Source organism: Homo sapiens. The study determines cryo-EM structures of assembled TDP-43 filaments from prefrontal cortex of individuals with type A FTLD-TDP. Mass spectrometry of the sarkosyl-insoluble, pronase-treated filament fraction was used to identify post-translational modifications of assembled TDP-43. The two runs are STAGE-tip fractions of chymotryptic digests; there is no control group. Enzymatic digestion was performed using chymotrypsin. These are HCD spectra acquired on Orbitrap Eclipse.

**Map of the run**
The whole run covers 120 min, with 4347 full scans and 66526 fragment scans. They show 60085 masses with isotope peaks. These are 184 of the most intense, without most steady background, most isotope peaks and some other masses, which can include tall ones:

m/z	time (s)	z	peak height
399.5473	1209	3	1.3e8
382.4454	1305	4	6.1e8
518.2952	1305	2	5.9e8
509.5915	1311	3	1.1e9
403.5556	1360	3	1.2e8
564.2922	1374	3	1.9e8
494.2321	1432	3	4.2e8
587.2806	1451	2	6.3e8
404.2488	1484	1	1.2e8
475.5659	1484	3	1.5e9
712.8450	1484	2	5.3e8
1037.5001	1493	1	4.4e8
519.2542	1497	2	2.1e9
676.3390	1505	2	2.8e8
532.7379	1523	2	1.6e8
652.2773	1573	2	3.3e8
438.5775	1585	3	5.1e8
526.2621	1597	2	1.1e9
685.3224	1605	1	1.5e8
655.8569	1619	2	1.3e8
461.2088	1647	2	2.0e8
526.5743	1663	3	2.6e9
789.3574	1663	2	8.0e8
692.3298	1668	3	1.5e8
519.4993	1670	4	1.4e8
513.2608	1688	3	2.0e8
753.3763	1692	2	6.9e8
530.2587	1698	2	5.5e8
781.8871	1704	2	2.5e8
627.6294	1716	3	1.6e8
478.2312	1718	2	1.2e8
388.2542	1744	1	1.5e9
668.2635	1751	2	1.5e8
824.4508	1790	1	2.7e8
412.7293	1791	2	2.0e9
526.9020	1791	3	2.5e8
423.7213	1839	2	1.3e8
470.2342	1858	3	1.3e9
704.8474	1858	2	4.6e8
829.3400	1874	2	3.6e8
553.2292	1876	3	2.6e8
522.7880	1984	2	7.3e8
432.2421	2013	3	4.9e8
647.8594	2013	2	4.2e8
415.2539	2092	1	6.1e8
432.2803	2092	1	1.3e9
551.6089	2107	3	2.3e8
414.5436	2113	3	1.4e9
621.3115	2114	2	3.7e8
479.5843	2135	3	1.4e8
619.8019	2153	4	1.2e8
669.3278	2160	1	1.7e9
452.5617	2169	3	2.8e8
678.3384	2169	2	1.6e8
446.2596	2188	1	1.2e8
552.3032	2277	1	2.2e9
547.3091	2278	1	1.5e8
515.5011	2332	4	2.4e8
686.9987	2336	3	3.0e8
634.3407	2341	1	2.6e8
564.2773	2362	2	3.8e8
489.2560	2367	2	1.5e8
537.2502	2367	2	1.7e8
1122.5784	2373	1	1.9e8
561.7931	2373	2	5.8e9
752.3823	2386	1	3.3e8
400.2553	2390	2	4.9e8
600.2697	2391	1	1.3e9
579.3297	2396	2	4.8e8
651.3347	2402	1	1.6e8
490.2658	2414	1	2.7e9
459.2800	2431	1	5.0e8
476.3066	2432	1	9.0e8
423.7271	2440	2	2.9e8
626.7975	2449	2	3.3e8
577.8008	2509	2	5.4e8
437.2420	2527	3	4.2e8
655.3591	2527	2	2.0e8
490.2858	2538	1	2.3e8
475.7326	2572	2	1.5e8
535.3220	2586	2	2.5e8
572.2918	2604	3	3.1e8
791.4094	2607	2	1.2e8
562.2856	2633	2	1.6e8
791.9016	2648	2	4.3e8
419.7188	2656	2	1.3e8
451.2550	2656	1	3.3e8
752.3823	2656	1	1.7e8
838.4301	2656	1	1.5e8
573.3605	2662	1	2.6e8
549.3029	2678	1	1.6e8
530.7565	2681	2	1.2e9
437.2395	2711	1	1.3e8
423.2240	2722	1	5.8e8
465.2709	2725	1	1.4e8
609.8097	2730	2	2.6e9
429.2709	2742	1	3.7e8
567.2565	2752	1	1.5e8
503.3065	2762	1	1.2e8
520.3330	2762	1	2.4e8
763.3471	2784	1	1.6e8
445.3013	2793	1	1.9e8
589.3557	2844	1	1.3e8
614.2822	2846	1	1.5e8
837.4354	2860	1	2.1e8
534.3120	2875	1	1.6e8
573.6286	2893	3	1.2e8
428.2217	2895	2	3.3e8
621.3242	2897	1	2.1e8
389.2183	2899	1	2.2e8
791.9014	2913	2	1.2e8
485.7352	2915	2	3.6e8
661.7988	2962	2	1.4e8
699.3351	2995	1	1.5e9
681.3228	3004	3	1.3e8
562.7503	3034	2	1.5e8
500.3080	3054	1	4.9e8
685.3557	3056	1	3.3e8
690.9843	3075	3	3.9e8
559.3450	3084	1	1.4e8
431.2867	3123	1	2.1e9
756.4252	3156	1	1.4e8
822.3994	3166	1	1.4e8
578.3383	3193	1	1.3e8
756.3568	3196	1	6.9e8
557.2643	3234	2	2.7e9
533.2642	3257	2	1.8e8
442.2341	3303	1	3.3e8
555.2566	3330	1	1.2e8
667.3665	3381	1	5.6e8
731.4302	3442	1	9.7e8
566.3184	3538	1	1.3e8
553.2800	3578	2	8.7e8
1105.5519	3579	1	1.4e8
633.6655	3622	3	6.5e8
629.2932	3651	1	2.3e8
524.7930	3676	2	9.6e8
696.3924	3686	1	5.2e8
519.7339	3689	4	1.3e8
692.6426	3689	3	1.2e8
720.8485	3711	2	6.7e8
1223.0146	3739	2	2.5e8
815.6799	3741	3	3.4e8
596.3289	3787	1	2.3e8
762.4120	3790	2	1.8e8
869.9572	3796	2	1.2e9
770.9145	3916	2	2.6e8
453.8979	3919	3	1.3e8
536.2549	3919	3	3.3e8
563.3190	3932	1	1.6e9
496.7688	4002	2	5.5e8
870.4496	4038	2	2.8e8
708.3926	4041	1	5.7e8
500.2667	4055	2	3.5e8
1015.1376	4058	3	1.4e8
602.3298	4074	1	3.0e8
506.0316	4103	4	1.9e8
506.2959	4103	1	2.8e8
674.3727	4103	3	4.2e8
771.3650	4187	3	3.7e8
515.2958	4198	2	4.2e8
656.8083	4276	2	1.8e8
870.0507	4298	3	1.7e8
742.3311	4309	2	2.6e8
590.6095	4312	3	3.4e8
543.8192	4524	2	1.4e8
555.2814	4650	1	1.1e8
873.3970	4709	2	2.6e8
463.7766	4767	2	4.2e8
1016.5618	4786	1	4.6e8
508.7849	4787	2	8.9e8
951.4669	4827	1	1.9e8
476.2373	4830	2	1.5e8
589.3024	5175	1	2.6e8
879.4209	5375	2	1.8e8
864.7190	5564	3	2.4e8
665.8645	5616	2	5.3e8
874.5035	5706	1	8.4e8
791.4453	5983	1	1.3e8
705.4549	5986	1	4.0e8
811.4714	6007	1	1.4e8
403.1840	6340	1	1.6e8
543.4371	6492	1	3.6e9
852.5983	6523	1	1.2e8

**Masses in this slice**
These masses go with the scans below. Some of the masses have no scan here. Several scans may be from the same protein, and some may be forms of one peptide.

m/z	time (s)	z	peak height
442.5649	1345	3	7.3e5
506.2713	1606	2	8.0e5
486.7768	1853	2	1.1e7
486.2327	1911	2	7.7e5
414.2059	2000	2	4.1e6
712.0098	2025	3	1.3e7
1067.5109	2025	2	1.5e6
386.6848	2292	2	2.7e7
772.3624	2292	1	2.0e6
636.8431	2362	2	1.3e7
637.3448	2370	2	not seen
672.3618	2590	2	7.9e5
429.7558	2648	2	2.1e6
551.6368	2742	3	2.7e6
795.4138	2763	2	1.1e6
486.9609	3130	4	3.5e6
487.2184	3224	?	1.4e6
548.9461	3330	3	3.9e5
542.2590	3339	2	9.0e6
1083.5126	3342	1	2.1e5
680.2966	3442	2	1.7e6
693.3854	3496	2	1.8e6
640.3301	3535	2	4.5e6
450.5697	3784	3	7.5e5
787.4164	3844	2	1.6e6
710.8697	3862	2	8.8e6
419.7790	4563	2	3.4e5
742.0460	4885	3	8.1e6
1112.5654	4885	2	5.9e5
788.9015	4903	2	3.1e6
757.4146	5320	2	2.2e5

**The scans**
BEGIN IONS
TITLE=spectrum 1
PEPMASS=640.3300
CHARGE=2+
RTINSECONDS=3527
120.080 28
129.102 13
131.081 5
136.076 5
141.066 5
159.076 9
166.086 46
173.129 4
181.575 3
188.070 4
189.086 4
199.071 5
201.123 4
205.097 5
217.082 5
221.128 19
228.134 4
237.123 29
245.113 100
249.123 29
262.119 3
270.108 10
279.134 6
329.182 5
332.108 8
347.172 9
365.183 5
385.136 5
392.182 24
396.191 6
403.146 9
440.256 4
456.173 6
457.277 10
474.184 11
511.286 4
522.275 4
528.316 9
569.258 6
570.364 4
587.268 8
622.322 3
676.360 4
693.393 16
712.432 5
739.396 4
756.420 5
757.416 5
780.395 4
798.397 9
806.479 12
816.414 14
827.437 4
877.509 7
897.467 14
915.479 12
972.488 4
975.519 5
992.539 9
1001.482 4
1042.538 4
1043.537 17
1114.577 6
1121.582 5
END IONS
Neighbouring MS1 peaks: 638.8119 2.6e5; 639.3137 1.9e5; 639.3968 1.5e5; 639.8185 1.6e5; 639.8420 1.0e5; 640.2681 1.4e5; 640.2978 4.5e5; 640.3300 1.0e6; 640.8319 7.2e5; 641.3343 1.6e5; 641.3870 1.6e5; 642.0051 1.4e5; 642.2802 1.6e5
Ion assignments:
* 166.086 = y1
* 237.123 = y2
* 365.183 = y3
* 693.393 = y6
* 806.479 = y7
* 877.509 = y8
* 992.539 = y9
* 1121.582 = y10
* 159.076 = b2
* 403.146 = b4
* 474.184 = b5
* 587.268 = b6
* 816.414 = b8
* 915.479 = b9
* 1043.537 = b10
* 522.275 = b10(2+)
* 1114.577 = b11
* 347.172 = y3-H2O
* 676.360 = y6-NH3
* 975.519 = y9-NH3
* 141.066 = b2-H2O
* 270.108 = b3-H2O
* 385.136 = b4-H2O
* 456.173 = b5-H2O
* 569.258 = b6-H2O
* 798.397 = b8-H2O
* 897.467 = b9-H2O
* 131.081 = a2
* 173.129 = int(TV-CO)
* 189.086 = int(SE-CO)
* 199.071 = int(SE-H2O)
* 201.123 = int(TV)
* 217.082 = int(SE)
* 228.134 = int(VQ)
* 329.182 = int(TVQ)
* 332.108 = int(SED)
* 457.277 = int(KTVQ)
* 120.080 = F immonium
Candidate sequences:
1) ASEDALKTVQAF (confidence 99%)
From: Epithelial membrane protein 1 (EMP1, P54849)

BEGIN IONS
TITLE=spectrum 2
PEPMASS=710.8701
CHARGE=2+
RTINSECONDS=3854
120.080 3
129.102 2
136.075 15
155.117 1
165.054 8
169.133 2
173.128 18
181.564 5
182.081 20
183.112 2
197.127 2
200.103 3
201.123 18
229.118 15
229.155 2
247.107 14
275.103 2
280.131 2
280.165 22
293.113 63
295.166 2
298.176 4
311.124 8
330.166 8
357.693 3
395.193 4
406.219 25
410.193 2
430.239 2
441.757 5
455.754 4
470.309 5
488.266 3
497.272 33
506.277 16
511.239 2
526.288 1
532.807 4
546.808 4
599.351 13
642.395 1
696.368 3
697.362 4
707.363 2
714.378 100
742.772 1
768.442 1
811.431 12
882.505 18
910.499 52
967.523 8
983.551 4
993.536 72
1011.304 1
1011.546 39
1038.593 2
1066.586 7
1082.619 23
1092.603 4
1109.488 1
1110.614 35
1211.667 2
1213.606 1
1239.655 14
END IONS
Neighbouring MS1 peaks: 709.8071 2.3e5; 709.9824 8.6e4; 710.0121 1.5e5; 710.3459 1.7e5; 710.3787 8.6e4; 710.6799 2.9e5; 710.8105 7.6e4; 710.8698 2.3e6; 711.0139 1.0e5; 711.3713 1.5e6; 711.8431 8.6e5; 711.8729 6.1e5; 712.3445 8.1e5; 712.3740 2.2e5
Ion assignments:
* 182.081 = y1
* 311.124 = y2
* 410.193 = y3
* 511.239 = y4
* 707.363 = y6
* 470.309 = b4
* 599.351 = b5
* 714.378 = b6
* 357.693 = b6(2+)
* 811.431 = b7
* 406.219 = b7(2+)
* 910.499 = b8
* 455.754 = b8(2+)
* 1011.546 = b9
* 506.277 = b9(2+)
* 1110.614 = b10
* 1239.655 = b11
* 293.113 = y2-H2O
* 696.368 = b6-H2O
* 993.536 = b9-H2O
* 497.272 = b9-H2O(2+)
* 1092.603 = b10-H2O
* 546.808 = b10-H2O(2+)
* 882.505 = a8
* 983.551 = a9
* 1082.619 = a10
* 1211.667 = a11
* 169.133 = int(PV-CO)
* 173.128 = int(TV-CO)
* 183.112 = int(TV-H2O)
* 197.127 = int(PV)
* 201.123 = int(TV)
* 229.118 = int(VE)
* 280.165 = int(PVT-H2O)
* 298.176 = int(PVT)
* 330.166 = int(TVE)
* 526.288 = int(PVTVE)
* 136.075 = Y immonium
Candidate sequences:
1) RLTVEDPVTVEY (confidence 99%)
From: Proteasome subunit alpha type-7 (PSMA7, O14818)

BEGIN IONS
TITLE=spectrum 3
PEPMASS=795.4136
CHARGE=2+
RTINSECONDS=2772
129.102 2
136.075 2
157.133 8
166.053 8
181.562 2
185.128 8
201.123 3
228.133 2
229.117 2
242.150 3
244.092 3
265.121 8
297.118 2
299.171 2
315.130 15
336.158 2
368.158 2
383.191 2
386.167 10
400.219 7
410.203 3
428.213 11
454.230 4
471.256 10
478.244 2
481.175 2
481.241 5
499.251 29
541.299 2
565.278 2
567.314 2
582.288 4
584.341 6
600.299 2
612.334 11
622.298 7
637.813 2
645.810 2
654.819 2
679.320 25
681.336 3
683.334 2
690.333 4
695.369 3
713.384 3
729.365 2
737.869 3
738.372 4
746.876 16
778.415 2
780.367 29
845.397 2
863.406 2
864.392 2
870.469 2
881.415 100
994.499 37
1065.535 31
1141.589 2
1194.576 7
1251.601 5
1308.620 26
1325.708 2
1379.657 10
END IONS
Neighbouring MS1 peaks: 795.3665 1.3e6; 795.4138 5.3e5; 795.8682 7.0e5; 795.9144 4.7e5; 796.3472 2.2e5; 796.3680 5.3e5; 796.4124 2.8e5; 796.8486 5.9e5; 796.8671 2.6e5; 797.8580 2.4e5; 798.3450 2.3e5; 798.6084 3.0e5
Ion assignments:
* 166.053 = y1
* 265.121 = y2
* 336.158 = y3
* 229.117 = b2
* 600.299 = b6
* 1141.589 = b11
* 1325.708 = b13
* 582.288 = b6-H2O
* 201.123 = a2
Candidate sequences:
1) EVVQSGGKNIELAVM[Oxidation] (confidence 30%)
From: Proteasome subunit alpha type-7 (PSMA7, O14818), if the peptide is right

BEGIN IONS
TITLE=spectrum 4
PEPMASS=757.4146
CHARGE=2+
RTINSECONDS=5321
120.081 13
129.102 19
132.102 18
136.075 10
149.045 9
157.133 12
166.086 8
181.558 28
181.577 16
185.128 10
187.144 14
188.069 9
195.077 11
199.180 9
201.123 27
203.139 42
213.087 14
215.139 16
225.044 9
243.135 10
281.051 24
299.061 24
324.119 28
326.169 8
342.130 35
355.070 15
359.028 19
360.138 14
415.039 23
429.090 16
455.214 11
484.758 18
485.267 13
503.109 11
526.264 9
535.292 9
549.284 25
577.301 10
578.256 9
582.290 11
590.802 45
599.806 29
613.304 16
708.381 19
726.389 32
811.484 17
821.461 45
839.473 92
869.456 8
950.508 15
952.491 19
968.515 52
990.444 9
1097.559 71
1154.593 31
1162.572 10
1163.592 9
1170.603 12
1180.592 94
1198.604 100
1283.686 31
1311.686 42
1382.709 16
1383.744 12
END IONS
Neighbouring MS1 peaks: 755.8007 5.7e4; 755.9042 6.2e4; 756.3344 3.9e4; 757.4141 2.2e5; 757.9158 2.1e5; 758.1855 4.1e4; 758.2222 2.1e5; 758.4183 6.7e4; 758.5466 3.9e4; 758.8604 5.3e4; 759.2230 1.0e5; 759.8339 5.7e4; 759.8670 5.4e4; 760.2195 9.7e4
Ion assignments:
* 132.102 = y1
* 203.139 = y2
* 613.304 = b5
* 726.389 = b6
* 839.473 = b7
* 968.515 = b8
* 484.758 = b8(2+)
* 1097.559 = b9
* 549.284 = b9(2+)
* 1198.604 = b10
* 599.806 = b10(2+)
* 1311.686 = b11
* 185.128 = y2-H2O
* 708.381 = b6-H2O
* 821.461 = b7-H2O
* 950.508 = b8-H2O
* 1180.592 = b10-H2O
* 590.802 = b10-H2O(2+)
* 201.123 = a2
* 1170.603 = a10
* 1283.686 = a11
* 187.144 = int(TL-CO)
* 215.139 = int(TL)
* 243.135 = int(IE)
* 342.130 = int(EET-H2O)
* 360.138 = int(EET)
Candidate sequences:
1) EVNNRIIEETLAL (confidence 99%)
From: Actin-related protein 2/3 complex subunit 2 (ARPC2, O15144)

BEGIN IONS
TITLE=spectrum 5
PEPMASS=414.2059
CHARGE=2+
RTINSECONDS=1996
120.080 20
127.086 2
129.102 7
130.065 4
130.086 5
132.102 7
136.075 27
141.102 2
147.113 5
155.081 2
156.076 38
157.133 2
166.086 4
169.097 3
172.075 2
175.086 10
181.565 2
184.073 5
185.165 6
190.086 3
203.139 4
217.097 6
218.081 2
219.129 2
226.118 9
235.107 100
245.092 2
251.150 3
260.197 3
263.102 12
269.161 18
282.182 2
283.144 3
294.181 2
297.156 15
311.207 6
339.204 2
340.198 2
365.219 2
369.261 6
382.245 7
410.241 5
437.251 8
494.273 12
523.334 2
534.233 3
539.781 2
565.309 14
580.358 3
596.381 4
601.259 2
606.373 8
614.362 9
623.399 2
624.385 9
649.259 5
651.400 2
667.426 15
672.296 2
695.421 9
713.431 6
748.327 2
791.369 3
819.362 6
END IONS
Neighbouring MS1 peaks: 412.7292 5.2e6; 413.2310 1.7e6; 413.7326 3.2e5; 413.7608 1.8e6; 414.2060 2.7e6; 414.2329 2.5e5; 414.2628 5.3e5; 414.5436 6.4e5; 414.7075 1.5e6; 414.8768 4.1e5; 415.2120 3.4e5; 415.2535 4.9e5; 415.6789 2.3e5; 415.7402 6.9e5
Ion assignments:
* 156.076 = y1
* 269.161 = y2
* 340.198 = y3
* 437.251 = y4
* 219.129 = y4(2+)
* 494.273 = y5
* 565.309 = y6
* 263.102 = b2
* 251.150 = y2-H2O
* 245.092 = b2-H2O
* 235.107 = a2
* 127.086 = int(GP-CO)
* 141.102 = int(PA-CO)
* 155.081 = int(GP)
* 169.097 = int(PA)
* 226.118 = int(AGP)
* 282.182 = int(PAI)
* 297.156 = int(AGPA)
* 339.204 = int(GPAI)
* 120.080 = F immonium
Candidate sequences:
1) DFAGPAIH (confidence 99%)
From: Non-selective voltage-gated ion channel VDAC2 (VDAC2, P45880)

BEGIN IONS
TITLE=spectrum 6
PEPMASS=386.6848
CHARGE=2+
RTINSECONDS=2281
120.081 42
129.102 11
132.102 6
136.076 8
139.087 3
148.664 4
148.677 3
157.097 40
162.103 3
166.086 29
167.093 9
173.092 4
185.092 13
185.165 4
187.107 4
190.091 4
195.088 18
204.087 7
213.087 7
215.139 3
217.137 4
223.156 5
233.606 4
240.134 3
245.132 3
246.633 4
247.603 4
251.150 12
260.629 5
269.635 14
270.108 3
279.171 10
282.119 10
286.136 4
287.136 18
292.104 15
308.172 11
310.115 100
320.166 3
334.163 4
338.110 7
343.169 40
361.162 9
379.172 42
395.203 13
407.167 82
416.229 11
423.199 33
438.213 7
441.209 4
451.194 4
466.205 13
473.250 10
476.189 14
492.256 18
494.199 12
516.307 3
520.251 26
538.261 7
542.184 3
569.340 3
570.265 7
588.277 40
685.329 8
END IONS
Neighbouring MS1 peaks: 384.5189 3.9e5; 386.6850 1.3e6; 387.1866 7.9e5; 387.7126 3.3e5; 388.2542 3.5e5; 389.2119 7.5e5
Ion assignments:
* 166.086 = y1
* 279.171 = y2
* 416.229 = y3
* 473.250 = y4
* 588.277 = y5
* 685.329 = y6
* 343.169 = y6(2+)
* 185.092 = b2
* 494.199 = b5
* 247.603 = b5(2+)
* 570.265 = y5-H2O
* 334.163 = y6-H2O(2+)
* 476.189 = b5-H2O
* 157.097 = a2
* 466.205 = a5
* 270.108 = int(PDG)
* 308.172 = int(GHL)
* 310.115 = int(DGH)
* 407.167 = int(PDGH)
* 423.199 = int(DGHL)
* 520.251 = int(PDGHL)
* 120.081 = F immonium
Candidate sequences:
1) SPDGHLF (confidence 98%)
From: Proteasome subunit alpha type-7 (PSMA7, O14818) (or a close relative)

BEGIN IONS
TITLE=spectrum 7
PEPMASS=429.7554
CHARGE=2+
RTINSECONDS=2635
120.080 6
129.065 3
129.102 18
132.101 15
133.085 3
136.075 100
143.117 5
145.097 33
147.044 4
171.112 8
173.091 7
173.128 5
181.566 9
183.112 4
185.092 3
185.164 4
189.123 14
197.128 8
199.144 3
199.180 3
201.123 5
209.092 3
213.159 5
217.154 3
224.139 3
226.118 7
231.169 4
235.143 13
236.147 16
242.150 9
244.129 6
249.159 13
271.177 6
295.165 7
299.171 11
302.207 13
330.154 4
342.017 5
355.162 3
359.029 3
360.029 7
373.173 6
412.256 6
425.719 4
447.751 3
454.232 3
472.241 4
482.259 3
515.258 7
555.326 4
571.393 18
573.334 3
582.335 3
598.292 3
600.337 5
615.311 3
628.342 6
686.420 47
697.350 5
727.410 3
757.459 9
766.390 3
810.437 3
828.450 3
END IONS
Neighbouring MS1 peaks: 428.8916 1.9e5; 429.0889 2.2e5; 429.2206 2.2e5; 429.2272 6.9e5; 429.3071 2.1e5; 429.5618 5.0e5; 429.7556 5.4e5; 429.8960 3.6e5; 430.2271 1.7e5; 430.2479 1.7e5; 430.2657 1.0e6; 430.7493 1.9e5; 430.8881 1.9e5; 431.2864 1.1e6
Ion assignments:
* 132.101 = y1
* 231.169 = y2
* 571.393 = y5
* 686.420 = y6
* 757.459 = y7
* 173.091 = b2
* 515.258 = b5
* 628.342 = b6
* 727.410 = b7
* 213.159 = y2-H2O
* 145.097 = a2
Candidate sequences:
1) TADARIVI (confidence 99%)
From: Proteasome subunit alpha type-7 (PSMA7, O14818)

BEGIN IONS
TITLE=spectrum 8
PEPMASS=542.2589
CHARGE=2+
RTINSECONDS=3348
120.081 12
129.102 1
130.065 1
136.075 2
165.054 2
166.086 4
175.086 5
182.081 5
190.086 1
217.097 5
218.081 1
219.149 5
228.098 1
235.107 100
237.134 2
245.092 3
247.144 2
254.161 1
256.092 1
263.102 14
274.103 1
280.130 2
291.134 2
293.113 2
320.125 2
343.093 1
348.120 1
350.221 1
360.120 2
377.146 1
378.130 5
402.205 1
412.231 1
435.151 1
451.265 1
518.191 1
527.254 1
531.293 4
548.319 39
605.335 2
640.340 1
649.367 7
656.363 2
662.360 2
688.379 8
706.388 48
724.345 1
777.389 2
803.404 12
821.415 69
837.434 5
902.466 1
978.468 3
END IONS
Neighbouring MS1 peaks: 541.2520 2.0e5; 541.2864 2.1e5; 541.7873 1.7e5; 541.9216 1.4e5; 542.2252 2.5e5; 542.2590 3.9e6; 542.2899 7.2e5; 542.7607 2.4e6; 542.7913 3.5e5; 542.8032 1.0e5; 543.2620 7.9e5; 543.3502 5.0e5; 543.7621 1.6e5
Ion assignments:
* 182.081 = y1
* 451.265 = y3
* 548.319 = y4
* 649.367 = y5
* 706.388 = y6
* 821.415 = y7
* 263.102 = b2
* 378.130 = b3
* 435.151 = b4
* 531.293 = y4-NH3
* 688.379 = y6-H2O
* 803.404 = y7-H2O
* 402.205 = y7-H2O(2+)
* 245.092 = b2-H2O
* 360.120 = b3-H2O
* 518.191 = b5-H2O
* 235.107 = a2
* 254.161 = int(PR)
* 256.092 = int(DGT-H2O)
* 274.103 = int(DGT)
* 320.125 = int(FDG)
* 412.231 = int(GTPR)
* 120.081 = F immonium
* 136.075 = Y immonium
Candidate sequences:
1) DFDGTPRLY (confidence 99%)
From: Proteasome subunit alpha type-7 (PSMA7, O14818)

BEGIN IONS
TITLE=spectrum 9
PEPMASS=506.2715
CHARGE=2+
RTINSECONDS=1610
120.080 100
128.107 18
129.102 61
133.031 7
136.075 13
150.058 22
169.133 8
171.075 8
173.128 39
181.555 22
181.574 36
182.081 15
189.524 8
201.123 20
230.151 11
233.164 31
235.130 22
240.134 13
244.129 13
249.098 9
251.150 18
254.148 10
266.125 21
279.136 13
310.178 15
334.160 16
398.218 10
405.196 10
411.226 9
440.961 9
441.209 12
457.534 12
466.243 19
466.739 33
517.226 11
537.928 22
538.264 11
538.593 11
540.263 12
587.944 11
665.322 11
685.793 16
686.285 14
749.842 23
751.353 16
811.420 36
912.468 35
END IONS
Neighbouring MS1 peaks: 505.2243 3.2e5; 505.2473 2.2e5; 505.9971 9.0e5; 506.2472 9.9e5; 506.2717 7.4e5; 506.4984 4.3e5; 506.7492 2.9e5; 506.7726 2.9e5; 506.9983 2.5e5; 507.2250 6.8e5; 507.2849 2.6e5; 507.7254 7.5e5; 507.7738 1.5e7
Ion assignments:
* 182.081 = y1
* 310.178 = y2
* 411.226 = y3
* 540.263 = y4
* 811.420 = y7
* 912.468 = y8
* 201.123 = b2
* 240.134 = b3-H2O
* 173.128 = a2
* 230.151 = a3
* 136.075 = Y immonium
Candidate sequences:
1) VTGTLETKY (confidence 99%)
From: Non-selective voltage-gated ion channel VDAC2 (VDAC2, P45880)

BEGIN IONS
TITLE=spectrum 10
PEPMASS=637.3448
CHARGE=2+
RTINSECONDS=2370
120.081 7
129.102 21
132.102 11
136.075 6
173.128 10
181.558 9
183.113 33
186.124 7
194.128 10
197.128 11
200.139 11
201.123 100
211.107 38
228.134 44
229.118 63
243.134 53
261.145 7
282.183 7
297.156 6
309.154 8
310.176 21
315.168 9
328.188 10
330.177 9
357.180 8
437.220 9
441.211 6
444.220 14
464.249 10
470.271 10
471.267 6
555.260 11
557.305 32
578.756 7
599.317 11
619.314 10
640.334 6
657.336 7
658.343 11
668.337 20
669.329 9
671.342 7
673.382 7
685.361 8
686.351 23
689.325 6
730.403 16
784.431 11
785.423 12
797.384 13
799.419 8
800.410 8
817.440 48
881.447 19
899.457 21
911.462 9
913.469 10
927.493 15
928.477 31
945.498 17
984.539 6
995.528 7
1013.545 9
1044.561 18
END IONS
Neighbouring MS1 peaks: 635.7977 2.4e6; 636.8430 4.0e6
Ion assignments:
* 132.102 = y1
* 261.145 = y2
* 673.382 = y6
* 730.403 = y7
* 817.440 = y8
* 945.498 = y9
* 1044.561 = y10
* 229.118 = b2
* 328.188 = b3
* 785.423 = b8
* 899.457 = b9
* 243.134 = y2-H2O
* 799.419 = y8-H2O
* 800.410 = y8-NH3
* 927.493 = y9-H2O
* 928.477 = y9-NH3
* 464.249 = y9-H2O(2+)
* 211.107 = b2-H2O
* 310.176 = b3-H2O
* 881.447 = b9-H2O
* 995.528 = b10-NH3
* 201.123 = a2
* 186.124 = int(GK)
* 200.139 = int(VQ-CO)
* 228.134 = int(VQ)
* 297.156 = int(VQS-H2O)
* 315.168 = int(VQS)
* 330.177 = int(SGGK)
Candidate sequences:
1) EVVQSGGKNIEL as its M+1 isotope (confidence 99%)
From: Proteasome subunit alpha type-7 (PSMA7, O14818) (or a close relative)

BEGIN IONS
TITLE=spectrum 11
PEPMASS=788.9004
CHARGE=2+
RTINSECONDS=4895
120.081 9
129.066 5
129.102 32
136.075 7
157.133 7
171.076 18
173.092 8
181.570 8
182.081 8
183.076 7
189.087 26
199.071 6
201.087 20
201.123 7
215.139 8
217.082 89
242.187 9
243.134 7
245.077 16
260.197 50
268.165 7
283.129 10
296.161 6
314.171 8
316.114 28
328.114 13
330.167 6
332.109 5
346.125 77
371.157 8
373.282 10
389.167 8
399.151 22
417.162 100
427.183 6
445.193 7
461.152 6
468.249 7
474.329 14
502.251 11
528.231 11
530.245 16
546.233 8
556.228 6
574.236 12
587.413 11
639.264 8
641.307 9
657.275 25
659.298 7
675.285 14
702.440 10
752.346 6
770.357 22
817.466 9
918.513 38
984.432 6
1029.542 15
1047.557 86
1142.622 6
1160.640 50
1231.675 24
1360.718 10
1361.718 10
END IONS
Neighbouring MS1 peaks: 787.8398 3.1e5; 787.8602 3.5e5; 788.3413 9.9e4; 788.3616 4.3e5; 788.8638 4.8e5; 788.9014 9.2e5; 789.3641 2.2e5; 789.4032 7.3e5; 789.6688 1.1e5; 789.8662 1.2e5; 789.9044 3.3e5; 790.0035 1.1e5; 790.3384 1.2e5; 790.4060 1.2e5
Ion assignments:
* 260.197 = y2
* 373.282 = y3
* 474.329 = y4
* 587.413 = y5
* 702.440 = y6
* 817.466 = y7
* 918.513 = y8
* 1047.557 = y9
* 1160.640 = y10
* 1231.675 = y11
* 1360.718 = y12
* 217.082 = b2
* 346.125 = b3
* 417.162 = b4
* 530.245 = b5
* 242.187 = y2-H2O
* 1029.542 = y9-H2O
* 1142.622 = y10-H2O
* 199.071 = b2-H2O
* 328.114 = b3-H2O
* 399.151 = b4-H2O
* 189.087 = a2
* 389.167 = a4
* 502.251 = a5
* 173.092 = int(EA-CO)
* 183.076 = int(EA-H2O)
* 201.087 = int(EA)
* 215.139 = int(LT)
* 243.134 = int(IE)
* 245.077 = int(DE)
* 296.161 = int(EAI-H2O)
* 314.171 = int(EAI)
* 316.114 = int(DEA)
* 330.167 = int(DLT)
* 332.109 = int(TDD)
* 445.193 = int(TDDL)
* 461.152 = int(ETDD)
* 1361.718 = y12 13C
Candidate sequences:
1) TDEAIETDDLTIKL (confidence 99%)
From: Proteasome subunit alpha type-7 (PSMA7, O14818)

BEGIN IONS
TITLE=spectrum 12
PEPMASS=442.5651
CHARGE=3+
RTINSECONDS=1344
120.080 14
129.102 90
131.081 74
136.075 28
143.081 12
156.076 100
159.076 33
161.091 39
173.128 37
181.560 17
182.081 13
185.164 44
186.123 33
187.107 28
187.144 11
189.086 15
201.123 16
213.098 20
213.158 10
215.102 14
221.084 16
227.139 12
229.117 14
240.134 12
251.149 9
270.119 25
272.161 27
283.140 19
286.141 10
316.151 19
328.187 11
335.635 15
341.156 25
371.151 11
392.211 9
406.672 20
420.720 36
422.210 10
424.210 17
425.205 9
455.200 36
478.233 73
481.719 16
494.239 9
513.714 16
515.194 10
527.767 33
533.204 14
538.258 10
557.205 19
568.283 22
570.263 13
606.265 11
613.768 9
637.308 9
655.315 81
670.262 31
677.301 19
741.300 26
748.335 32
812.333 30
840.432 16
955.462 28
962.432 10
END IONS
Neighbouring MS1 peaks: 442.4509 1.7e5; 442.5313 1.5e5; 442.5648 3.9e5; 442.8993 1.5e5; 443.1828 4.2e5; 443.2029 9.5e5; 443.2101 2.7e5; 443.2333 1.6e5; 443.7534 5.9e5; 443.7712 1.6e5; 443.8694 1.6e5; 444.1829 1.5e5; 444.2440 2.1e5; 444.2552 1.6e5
Ion assignments:
* 156.076 = y1
* 213.098 = y2
* 270.119 = y3
* 341.156 = y4
* 455.200 = y5
* 568.283 = y6
* 655.315 = y7
* 392.211 = y8(2+)
* 840.432 = y9
* 420.720 = y9(2+)
* 955.462 = y10
* 478.233 = y10(2+)
* 527.767 = y11(2+)
* 159.076 = b2
* 272.161 = b3
* 637.308 = y7-H2O
* 131.081 = a2
* 173.128 = int(SI-CO)
* 185.164 = int(LV-CO)
* 186.123 = int(GK)
* 187.107 = int(VD-CO)
* 201.123 = int(SI)
* 213.158 = int(LV)
* 215.102 = int(VD)
* 328.187 = int(LVD)
Candidate sequences:
1) SALVDGKSINAGGH (confidence 99%)
From: Non-selective voltage-gated ion channel VDAC2 (VDAC2, P45880)

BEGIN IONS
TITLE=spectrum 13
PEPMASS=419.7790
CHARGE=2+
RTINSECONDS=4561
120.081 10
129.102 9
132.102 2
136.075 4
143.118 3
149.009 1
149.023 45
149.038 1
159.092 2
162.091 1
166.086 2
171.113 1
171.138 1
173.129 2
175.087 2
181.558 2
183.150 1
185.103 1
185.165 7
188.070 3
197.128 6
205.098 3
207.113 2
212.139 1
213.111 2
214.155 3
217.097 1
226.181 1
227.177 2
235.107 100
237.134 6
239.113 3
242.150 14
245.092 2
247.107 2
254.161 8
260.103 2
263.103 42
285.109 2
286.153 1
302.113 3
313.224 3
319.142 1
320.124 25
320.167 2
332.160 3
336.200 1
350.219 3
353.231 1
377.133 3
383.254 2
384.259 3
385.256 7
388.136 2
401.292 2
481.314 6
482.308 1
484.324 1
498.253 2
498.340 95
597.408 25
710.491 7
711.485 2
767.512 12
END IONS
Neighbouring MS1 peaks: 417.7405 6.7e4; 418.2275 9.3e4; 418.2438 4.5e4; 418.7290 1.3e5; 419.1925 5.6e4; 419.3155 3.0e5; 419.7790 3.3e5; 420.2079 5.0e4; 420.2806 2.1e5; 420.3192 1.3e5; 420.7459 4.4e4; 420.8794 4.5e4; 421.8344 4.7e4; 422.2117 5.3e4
Ion assignments:
* 132.102 = y1
* 498.340 = y4
* 597.408 = y5
* 710.491 = y6
* 767.512 = y7
* 384.259 = y7(2+)
* 242.150 = b3
* 227.177 = y2-H2O
* 481.314 = y4-NH3
* 214.155 = a3
* 353.231 = int(VPR)
Candidate sequences:
1) AGLVPRLL (confidence 98%)
From: Mitochondrial carrier homolog 2 (MTCH2, Q9Y6C9)

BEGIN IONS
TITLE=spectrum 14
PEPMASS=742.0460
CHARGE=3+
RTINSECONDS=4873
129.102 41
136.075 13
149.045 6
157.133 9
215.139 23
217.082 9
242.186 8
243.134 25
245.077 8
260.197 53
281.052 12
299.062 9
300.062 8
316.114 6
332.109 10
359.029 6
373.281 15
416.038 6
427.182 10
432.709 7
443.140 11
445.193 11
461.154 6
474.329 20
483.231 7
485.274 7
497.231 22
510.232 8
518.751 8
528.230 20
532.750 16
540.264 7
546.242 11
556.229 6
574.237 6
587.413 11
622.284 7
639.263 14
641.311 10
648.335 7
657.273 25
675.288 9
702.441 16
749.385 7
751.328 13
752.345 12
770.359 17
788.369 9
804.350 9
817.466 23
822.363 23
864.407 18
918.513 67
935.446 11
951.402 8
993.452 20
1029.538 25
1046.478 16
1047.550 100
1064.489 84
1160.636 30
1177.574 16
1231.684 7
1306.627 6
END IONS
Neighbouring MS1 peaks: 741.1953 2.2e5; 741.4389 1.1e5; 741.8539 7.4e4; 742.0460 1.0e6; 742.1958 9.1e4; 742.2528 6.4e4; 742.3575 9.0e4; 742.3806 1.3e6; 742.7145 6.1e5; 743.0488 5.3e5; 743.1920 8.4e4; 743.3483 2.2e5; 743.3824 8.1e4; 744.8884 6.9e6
Compared with scan 11, the neutral mass is about 647.33 Da heavier. The peaks in common include scan 11's y4, y5, y6, y7, y8, y9, y10 and y11. Moved by the same mass: scan 11's b2 to 864.407 (b7 here), b3 to 993.452 (b8 here), b4 to 1064.489 (b9 here), b5 to 1177.574 (b10 here).
Ion assignments:
* 260.197 = y2
* 373.281 = y3
* 474.329 = y4
* 587.413 = y5
* 702.441 = y6
* 817.466 = y7
* 918.513 = y8
* 1047.550 = y9
* 1160.636 = y10
* 1231.684 = y11
* 243.134 = b2
* 485.274 = b4
* 648.335 = b5
* 749.385 = b6
* 864.407 = b7
* 432.709 = b7(2+)
* 993.452 = b8
* 497.231 = b8(2+)
* 1064.489 = b9
* 532.750 = b9(2+)
* 1177.574 = b10
* 1306.627 = b11
* 242.186 = y2-H2O
* 1029.538 = y9-H2O
* 1046.478 = b9-H2O
* 215.139 = a2
* 217.082 = int(TD)
* 245.077 = int(DE)
* 316.114 = int(DEA)
* 332.109 = int(TDD)
* 445.193 = int(TDDL)
* 461.154 = int(ETDD)
* 136.075 = Y immonium
Candidate sequences:
1) LEKNYTDEAIETDDLTIKL (confidence 99%)
From: Proteasome subunit alpha type-7 (PSMA7, O14818)

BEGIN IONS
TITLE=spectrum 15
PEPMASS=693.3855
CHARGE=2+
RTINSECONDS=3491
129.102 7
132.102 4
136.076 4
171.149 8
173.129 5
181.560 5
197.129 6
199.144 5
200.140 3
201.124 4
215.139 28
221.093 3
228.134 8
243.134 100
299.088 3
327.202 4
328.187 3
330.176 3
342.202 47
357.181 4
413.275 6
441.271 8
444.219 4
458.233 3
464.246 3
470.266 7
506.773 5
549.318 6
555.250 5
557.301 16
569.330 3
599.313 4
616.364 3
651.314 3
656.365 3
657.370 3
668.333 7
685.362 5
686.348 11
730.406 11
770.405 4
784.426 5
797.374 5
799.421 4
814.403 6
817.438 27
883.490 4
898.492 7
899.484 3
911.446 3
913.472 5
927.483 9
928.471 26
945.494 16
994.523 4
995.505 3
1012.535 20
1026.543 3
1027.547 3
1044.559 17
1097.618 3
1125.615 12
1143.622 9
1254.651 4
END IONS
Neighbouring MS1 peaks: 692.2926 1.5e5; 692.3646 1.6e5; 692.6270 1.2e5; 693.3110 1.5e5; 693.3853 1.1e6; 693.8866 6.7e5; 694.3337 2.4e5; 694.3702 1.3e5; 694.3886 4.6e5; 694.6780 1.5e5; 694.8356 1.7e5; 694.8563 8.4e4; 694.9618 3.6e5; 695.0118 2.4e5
Ion assignments:
* 132.102 = y1
* 616.364 = y5
* 730.406 = y7
* 817.438 = y8
* 945.494 = y9
* 1044.559 = y10
* 1143.622 = y11
* 243.134 = b2
* 342.202 = b3
* 441.271 = b4
* 569.330 = b5
* 656.365 = b6
* 770.405 = b8
* 898.492 = b9
* 1012.535 = b10
* 506.773 = b10(2+)
* 1125.615 = b11
* 1254.651 = b12
* 470.266 = y4-H2O
* 328.187 = y6-H2O(2+)
* 799.421 = y8-H2O
* 927.483 = y9-H2O
* 928.471 = y9-NH3
* 464.246 = y9-H2O(2+)
* 1026.543 = y10-H2O
* 1027.547 = y10-NH3
* 994.523 = b10-H2O
* 995.505 = b10-NH3
* 215.139 = a2
* 413.275 = a4
* 171.149 = int(VV-CO)
* 199.144 = int(VV)
* 200.140 = int(VQ-CO)
* 228.134 = int(VQ)
* 327.202 = int(VVQ)
* 330.176 = int(SGGK)
Candidate sequences:
1) LEVVQSGGKNIEL (confidence 99%)
From: Proteasome subunit alpha type-7 (PSMA7, O14818) (or a close relative)

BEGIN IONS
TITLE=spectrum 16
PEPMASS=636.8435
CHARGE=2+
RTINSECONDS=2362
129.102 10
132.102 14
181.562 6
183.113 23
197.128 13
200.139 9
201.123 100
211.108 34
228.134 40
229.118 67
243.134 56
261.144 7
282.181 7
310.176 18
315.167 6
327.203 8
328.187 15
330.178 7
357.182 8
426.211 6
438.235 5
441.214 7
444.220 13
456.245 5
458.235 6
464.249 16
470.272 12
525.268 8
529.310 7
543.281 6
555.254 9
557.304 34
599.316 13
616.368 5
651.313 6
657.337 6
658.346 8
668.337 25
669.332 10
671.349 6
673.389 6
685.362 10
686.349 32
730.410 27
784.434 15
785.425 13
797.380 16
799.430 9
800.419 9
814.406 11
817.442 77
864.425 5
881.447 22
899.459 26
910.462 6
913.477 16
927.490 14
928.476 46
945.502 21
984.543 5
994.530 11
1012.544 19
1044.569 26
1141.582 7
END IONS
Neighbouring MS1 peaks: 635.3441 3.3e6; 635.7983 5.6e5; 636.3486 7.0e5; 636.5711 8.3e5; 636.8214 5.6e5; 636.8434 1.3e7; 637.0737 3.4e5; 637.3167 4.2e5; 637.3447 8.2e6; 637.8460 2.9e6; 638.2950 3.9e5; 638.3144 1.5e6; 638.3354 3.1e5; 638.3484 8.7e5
Relative to scan 15, this peptide measures about 113.08 Da lighter. The peaks in common include that scan's y1, y5, y7, y8, y9 and y10. Moved by the same mass: scan 15's b3 to 229.118 (b2 here), b4 to 328.187 (b3 here), b5 to 456.245 (b4 here), b6 to 543.281 (b5 here), b10 to 899.459 (b9 here).
Ion assignments:
* 132.102 = y1
* 261.144 = y2
* 616.368 = y5
* 673.389 = y6
* 730.410 = y7
* 817.442 = y8
* 945.502 = y9
* 1044.569 = y10
* 229.118 = b2
* 328.187 = b3
* 456.245 = b4
* 543.281 = b5
* 899.459 = b9
* 1012.544 = b10
* 1141.582 = b11
* 243.134 = y2-H2O
* 799.430 = y8-H2O
* 800.419 = y8-NH3
* 927.490 = y9-H2O
* 928.476 = y9-NH3
* 464.249 = y9-H2O(2+)
* 211.108 = b2-H2O
* 310.176 = b3-H2O
* 438.235 = b4-H2O
* 525.268 = b5-H2O
* 881.447 = b9-H2O
* 994.530 = b10-H2O
* 201.123 = a2
* 984.543 = a10
* 200.139 = int(VQ-CO)
* 228.134 = int(VQ)
* 315.167 = int(VQS)
* 327.203 = int(VVQ)
* 330.178 = int(SGGK)
Candidate sequences:
1) EVVQSGGKNIEL (confidence 99%)
From: Proteasome subunit alpha type-7 (PSMA7, O14818) (or a close relative)

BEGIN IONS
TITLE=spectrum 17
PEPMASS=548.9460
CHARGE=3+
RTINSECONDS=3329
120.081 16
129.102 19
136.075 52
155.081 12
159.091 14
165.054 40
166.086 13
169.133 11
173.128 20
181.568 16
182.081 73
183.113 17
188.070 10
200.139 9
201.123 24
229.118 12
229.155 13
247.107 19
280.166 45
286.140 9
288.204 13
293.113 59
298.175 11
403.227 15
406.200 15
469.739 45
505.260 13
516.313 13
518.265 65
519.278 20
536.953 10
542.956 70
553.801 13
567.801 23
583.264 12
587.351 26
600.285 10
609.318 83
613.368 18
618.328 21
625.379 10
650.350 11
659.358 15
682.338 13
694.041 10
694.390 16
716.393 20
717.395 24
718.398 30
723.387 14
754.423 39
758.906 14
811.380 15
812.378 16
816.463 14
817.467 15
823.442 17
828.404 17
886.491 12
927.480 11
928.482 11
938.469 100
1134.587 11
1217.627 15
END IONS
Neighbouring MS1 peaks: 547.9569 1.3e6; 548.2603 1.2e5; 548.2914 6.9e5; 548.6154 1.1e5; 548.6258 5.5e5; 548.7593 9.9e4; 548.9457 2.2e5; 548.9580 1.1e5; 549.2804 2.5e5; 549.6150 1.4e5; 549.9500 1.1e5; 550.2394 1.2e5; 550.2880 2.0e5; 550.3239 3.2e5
Against scan 2, the neutral mass is about 224.09 Da heavier. The peaks in common include scan 2's y1. Shifted by that mass, divided by the ion's charge: scan 2's b5 to 823.442 (b7 here), b6 to 938.469 (b8 here), b6(2+) to 469.739 (b8(2+) here), b7(2+) to 518.265 (b9(2+) here), b8 to 1134.587 (b10 here).
Ion assignments:
* 182.081 = y1
* 823.442 = b7
* 938.469 = b8
* 469.739 = b8(2+)
* 518.265 = b9(2+)
* 1134.587 = b10
* 567.801 = b10(2+)
* 618.328 = b11(2+)
* 293.113 = y2-H2O
* 1217.627 = b11-H2O
* 609.318 = b11-H2O(2+)
* 173.128 = int(TV-CO)
* 183.113 = int(TV-H2O)
* 201.123 = int(TV)
* 229.118 = int(VE)
* 280.166 = int(PVT-H2O)
* 298.175 = int(PVT)
* 136.075 = Y immonium
Candidate sequences:
1) SHRLTVEDPVTVEY (confidence 99%)
From: Proteasome subunit alpha type-7 (PSMA7, O14818)

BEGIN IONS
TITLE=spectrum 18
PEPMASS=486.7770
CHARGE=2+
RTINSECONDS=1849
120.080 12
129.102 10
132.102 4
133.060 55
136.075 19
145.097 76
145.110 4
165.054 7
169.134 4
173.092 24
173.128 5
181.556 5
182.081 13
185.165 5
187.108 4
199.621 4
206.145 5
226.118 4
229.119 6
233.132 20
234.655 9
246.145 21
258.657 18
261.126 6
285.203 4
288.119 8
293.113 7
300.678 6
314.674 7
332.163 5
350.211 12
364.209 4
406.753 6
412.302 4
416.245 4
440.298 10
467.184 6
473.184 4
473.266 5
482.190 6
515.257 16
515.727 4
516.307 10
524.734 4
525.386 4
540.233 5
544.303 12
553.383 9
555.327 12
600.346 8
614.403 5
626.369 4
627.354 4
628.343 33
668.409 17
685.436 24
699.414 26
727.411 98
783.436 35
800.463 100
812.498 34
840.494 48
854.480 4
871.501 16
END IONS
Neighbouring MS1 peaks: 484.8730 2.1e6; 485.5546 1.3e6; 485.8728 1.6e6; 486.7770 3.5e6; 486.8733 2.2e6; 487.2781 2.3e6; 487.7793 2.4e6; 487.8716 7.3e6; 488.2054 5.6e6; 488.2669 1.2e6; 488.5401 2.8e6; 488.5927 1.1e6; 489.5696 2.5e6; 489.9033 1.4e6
Relative to scan 7, this peptide measures about 114.04 Da heavier. The peaks in common include that scan's b2, b5, b6 and b7. Moved by the same mass: scan 7's y1 to 246.145 (y2 here), y5 to 685.436 (y6 here), y6 to 800.463 (y7 here), y7 to 871.501 (y8 here).
Ion assignments:
* 133.060 = y1
* 246.145 = y2
* 614.403 = y5
* 685.436 = y6
* 800.463 = y7
* 871.501 = y8
* 173.092 = b2
* 288.119 = b3
* 515.257 = b5
* 628.343 = b6
* 314.674 = b6(2+)
* 727.411 = b7
* 364.209 = b7(2+)
* 840.494 = b8
* 229.119 = y2-NH3
* 668.409 = y6-NH3
* 783.436 = y7-NH3
* 854.480 = y8-NH3
* 145.097 = a2
* 600.346 = a6
* 699.414 = a7
* 812.498 = a8
* 440.298 = int(ARIV)
Candidate sequences:
1) TADARIVIN (confidence 99%)
From: Proteasome subunit alpha type-7 (PSMA7, O14818)

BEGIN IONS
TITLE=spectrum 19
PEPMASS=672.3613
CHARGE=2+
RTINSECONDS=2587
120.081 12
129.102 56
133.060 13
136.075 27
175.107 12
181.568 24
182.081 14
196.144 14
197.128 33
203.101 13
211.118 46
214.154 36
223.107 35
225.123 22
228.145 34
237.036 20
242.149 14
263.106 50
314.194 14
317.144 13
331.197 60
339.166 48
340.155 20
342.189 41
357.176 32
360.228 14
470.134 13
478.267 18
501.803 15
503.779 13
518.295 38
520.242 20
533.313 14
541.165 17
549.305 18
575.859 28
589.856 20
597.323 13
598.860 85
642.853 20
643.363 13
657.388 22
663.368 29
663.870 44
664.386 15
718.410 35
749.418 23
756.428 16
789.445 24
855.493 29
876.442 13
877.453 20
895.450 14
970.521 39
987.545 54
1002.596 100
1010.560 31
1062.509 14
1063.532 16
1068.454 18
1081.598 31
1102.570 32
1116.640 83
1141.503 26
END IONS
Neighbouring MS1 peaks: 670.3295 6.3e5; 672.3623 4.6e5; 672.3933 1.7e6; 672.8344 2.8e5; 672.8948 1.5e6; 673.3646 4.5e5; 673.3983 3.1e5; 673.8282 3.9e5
Ion assignments:
* 133.060 = y1
* 360.228 = y3
* 518.295 = y5
* 718.410 = y7
* 789.445 = y8
* 987.545 = y10
* 1102.570 = y11
* 242.149 = b2
* 357.176 = b3
* 970.521 = y10-NH3
* 225.123 = b2-NH3
* 339.166 = b3-H2O
* 895.450 = b9-H2O
* 597.323 = b12-H2O(2+)
* 214.154 = a2
Candidate sequences:
1) QLDPTASISAKVN (confidence 99%)
From: Non-selective voltage-gated ion channel VDAC2 (VDAC2, P45880)

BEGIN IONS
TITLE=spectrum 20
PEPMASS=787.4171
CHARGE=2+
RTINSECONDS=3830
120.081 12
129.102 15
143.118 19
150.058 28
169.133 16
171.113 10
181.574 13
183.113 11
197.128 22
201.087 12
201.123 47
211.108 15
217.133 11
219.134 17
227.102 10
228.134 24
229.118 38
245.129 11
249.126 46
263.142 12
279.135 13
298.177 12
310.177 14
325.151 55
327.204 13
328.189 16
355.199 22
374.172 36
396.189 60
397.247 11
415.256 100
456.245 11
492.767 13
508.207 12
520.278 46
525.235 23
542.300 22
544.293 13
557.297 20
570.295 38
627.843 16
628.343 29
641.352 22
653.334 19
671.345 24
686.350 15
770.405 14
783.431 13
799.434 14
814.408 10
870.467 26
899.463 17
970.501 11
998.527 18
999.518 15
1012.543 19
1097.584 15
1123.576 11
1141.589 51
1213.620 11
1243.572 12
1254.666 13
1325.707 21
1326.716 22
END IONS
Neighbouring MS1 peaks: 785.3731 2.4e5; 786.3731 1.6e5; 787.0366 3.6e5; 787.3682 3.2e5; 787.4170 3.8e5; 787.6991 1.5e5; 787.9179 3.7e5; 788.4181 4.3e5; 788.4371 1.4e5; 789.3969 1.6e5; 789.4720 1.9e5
Compared with scan 16, this peptide measures about 301.15 Da heavier. Shared peaks include that scan's b2, b3, b4, b9, b10 and b11.
Ion assignments:
* 150.058 = y1
* 249.126 = y2
* 229.118 = b2
* 328.189 = b3
* 456.245 = b4
* 899.463 = b9
* 1012.543 = b10
* 1141.589 = b11
* 1254.666 = b12
* 627.843 = b12(2+)
* 1325.707 = b13
* 211.108 = b2-H2O
* 310.177 = b3-H2O
* 1123.576 = b11-H2O
* 201.123 = a2
* 327.204 = int(VVQ)
* 1326.716 = b13 13C
Candidate sequences:
1) EVVQSGGKNIELAVM (confidence 99%)
From: Proteasome subunit alpha type-7 (PSMA7, O14818)

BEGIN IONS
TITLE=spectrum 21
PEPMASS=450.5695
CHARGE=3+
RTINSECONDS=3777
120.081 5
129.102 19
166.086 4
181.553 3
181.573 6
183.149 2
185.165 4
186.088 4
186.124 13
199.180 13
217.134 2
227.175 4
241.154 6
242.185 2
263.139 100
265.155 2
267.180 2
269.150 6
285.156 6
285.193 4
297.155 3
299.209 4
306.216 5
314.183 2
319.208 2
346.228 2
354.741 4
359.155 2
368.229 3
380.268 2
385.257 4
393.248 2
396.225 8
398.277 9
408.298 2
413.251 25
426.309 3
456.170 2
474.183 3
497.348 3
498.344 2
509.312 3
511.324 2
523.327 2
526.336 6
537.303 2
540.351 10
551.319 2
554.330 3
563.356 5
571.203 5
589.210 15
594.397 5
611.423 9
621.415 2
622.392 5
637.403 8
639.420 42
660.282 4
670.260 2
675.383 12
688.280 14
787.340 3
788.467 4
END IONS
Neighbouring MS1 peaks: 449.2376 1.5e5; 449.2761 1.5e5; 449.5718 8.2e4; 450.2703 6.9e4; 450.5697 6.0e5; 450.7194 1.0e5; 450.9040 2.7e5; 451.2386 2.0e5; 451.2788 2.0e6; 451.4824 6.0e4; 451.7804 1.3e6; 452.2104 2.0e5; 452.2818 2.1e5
Ion assignments:
* 166.086 = y1
* 265.155 = y2
* 393.248 = y3
* 563.356 = y5
* 359.155 = b3
* 474.183 = b4
* 589.210 = b5
* 688.280 = b6
* 787.340 = b7
* 456.170 = b4-H2O
* 571.203 = b5-H2O
* 670.260 = b6-H2O
* 660.282 = a6
* 120.081 = F immonium
Candidate sequences:
1) KDDDDVVIGKVF (confidence 90%)
From: Actin-related protein 2/3 complex subunit 2 (ARPC2, O15144)

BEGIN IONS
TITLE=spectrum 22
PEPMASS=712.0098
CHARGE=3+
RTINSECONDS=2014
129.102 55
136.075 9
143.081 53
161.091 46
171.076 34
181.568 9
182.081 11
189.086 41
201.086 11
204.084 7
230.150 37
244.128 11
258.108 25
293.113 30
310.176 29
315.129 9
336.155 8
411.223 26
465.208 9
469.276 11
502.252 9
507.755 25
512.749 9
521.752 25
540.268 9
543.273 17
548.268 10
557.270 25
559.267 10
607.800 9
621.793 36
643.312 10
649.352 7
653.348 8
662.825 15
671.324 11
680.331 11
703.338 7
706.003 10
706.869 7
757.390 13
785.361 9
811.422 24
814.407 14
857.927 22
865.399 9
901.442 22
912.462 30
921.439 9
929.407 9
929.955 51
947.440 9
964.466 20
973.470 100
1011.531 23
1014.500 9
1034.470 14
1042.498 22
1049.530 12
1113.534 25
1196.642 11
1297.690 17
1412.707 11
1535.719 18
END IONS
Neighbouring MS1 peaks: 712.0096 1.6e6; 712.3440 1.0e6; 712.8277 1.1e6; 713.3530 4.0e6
Relative to scan 9, this peptide measures about 1122.48 Da heavier. The peaks in common include scan 9's y1, y2, y3, y4, y7 and y8.
Ion assignments:
* 182.081 = y1
* 310.176 = y2
* 411.223 = y3
* 540.268 = y4
* 653.348 = y5
* 811.422 = y7
* 912.462 = y8
* 1011.531 = y9
* 1196.642 = y11
* 1297.690 = y12
* 649.352 = y12(2+)
* 1412.707 = y13
* 706.869 = y13(2+)
* 757.390 = y14(2+)
* 814.407 = y15(2+)
* 857.927 = y16(2+)
* 901.442 = y17(2+)
* 929.955 = y18(2+)
* 973.470 = y19(2+)
* 189.086 = b2
* 921.439 = y18-NH3(2+)
* 964.466 = y19-H2O(2+)
* 171.076 = b2-H2O
* 258.108 = b3-H2O
* 315.129 = b4-H2O
* 161.091 = a2
* 706.003 = p-H2O(3+)
* 230.150 = int(TK)
* 136.075 = Y immonium
Candidate sequences:
1) STSGSSNTDTGKVTGTLETKY (confidence 99%)
From: Non-selective voltage-gated ion channel VDAC2 (VDAC2, P45880)

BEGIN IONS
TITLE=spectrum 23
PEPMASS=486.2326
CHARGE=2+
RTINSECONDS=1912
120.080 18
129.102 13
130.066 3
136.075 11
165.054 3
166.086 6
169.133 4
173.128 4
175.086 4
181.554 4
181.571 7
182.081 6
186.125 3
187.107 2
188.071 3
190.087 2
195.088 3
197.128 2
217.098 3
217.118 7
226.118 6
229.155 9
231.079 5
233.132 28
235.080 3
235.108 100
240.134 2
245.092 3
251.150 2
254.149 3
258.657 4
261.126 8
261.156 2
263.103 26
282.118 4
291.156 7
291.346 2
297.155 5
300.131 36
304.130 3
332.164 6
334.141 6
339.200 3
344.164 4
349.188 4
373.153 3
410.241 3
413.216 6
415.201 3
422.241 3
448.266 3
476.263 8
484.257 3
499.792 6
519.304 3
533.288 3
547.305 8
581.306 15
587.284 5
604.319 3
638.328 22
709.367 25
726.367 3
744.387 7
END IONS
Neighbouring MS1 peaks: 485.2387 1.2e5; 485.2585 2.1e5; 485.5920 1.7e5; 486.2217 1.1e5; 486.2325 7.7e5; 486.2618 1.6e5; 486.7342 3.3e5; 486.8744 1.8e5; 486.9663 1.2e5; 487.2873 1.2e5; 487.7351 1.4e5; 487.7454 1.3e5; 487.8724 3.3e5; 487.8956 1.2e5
Against scan 5, this peptide measures about 144.05 Da heavier. The peaks in common include scan 5's b2. Shifted by that mass, divided by the ion's charge: scan 5's y1 to 300.131 (y3 here), y2 to 413.216 (y4 here), y3 to 484.257 (y5 here), y4 to 581.306 (y6 here), y4(2+) to 291.156 (y6(2+) here).
Ion assignments:
* 300.131 = y3
* 413.216 = y4
* 484.257 = y5
* 581.306 = y6
* 291.156 = y6(2+)
* 638.328 = y7
* 709.367 = y8
* 263.103 = b2
* 334.141 = b3
* 282.118 = y3-H2O
* 245.092 = b2-H2O
* 373.153 = b4-H2O
* 235.108 = a2
* 195.088 = int(HG)
* 226.118 = int(AGP)
* 251.150 = int(IH)
* 297.155 = int(AGPA)
* 476.263 = int(PAIHG)
* 120.080 = F immonium
Candidate sequences:
1) DFAGPAIHGS (confidence 99%)
From: Non-selective voltage-gated ion channel VDAC2 (VDAC2, P45880)

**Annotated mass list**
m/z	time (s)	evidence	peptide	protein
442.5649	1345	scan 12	SALVDGKSINAGGH	VDAC2
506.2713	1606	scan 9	VTGTLETKY	VDAC2
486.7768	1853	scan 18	TADARIVIN	PSMA7
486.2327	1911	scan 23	DFAGPAIHGS	VDAC2
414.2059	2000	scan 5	DFAGPAIH	VDAC2
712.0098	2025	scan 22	STSGSSNTDTGKVTGTLETKY	VDAC2
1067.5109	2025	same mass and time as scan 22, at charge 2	STSGSSNTDTGKVTGTLETKY	VDAC2
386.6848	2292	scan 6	SPDGHLF	PSMA7 (or a close relative)
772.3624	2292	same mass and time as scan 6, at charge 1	SPDGHLF	PSMA7 (or a close relative)
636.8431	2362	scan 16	EVVQSGGKNIEL	PSMA7 (or a close relative)
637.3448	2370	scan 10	EVVQSGGKNIEL as its M+1 isotope	PSMA7 (or a close relative)
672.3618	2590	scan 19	QLDPTASISAKVN	VDAC2
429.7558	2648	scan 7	TADARIVI	PSMA7
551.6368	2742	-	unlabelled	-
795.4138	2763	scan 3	EVVQSGGKNIELAVM[Oxidation] (only a guess)	PSMA7, if the peptide is right
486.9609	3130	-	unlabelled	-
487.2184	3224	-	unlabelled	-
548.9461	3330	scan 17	SHRLTVEDPVTVEY	PSMA7
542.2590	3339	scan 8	DFDGTPRLY	PSMA7
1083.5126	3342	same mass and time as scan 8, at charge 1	DFDGTPRLY	PSMA7
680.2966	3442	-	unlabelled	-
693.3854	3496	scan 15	LEVVQSGGKNIEL	PSMA7 (or a close relative)
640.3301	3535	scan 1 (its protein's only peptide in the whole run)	ASEDALKTVQAF	EMP1 (rests on one peptide)
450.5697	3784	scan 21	KDDDDVVIGKVF	ARPC2
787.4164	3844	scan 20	EVVQSGGKNIELAVM	PSMA7
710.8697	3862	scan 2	RLTVEDPVTVEY	PSMA7
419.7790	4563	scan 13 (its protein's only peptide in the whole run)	AGLVPRLL	MTCH2 (rests on one peptide)
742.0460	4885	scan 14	LEKNYTDEAIETDDLTIKL	PSMA7
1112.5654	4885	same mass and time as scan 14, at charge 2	LEKNYTDEAIETDDLTIKL	PSMA7
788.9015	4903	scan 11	TDEAIETDDLTIKL	PSMA7
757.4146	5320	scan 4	EVNNRIIEETLAL	ARPC2

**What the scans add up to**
- Scans 2, 6, 7, 8, 10, 11, 14, 15, 16, 17, 18 and 20: 11 peptides of Proteasome subunit alpha type-7 (PSMA7, O14818). These scans cover residues 11-17, 77-85, 93-106, 137-145, 172-190 and 196-211 of its 248 residues. 3 of the peptides could also come from a close relative. Scan 3 may belong here too.
- Scans 4 and 21: 2 peptides of Actin-related protein 2/3 complex subunit 2 (ARPC2, O15144). These scans cover residues 5-17 and 170-181 of its 300 residues.
- Scans 5, 9, 12, 19, 22 and 23: 6 peptides of Non-selective voltage-gated ion channel VDAC2 (VDAC2, P45880). These scans cover residues 53-73, 143-152, 237-249 and 271-284 of its 294 residues.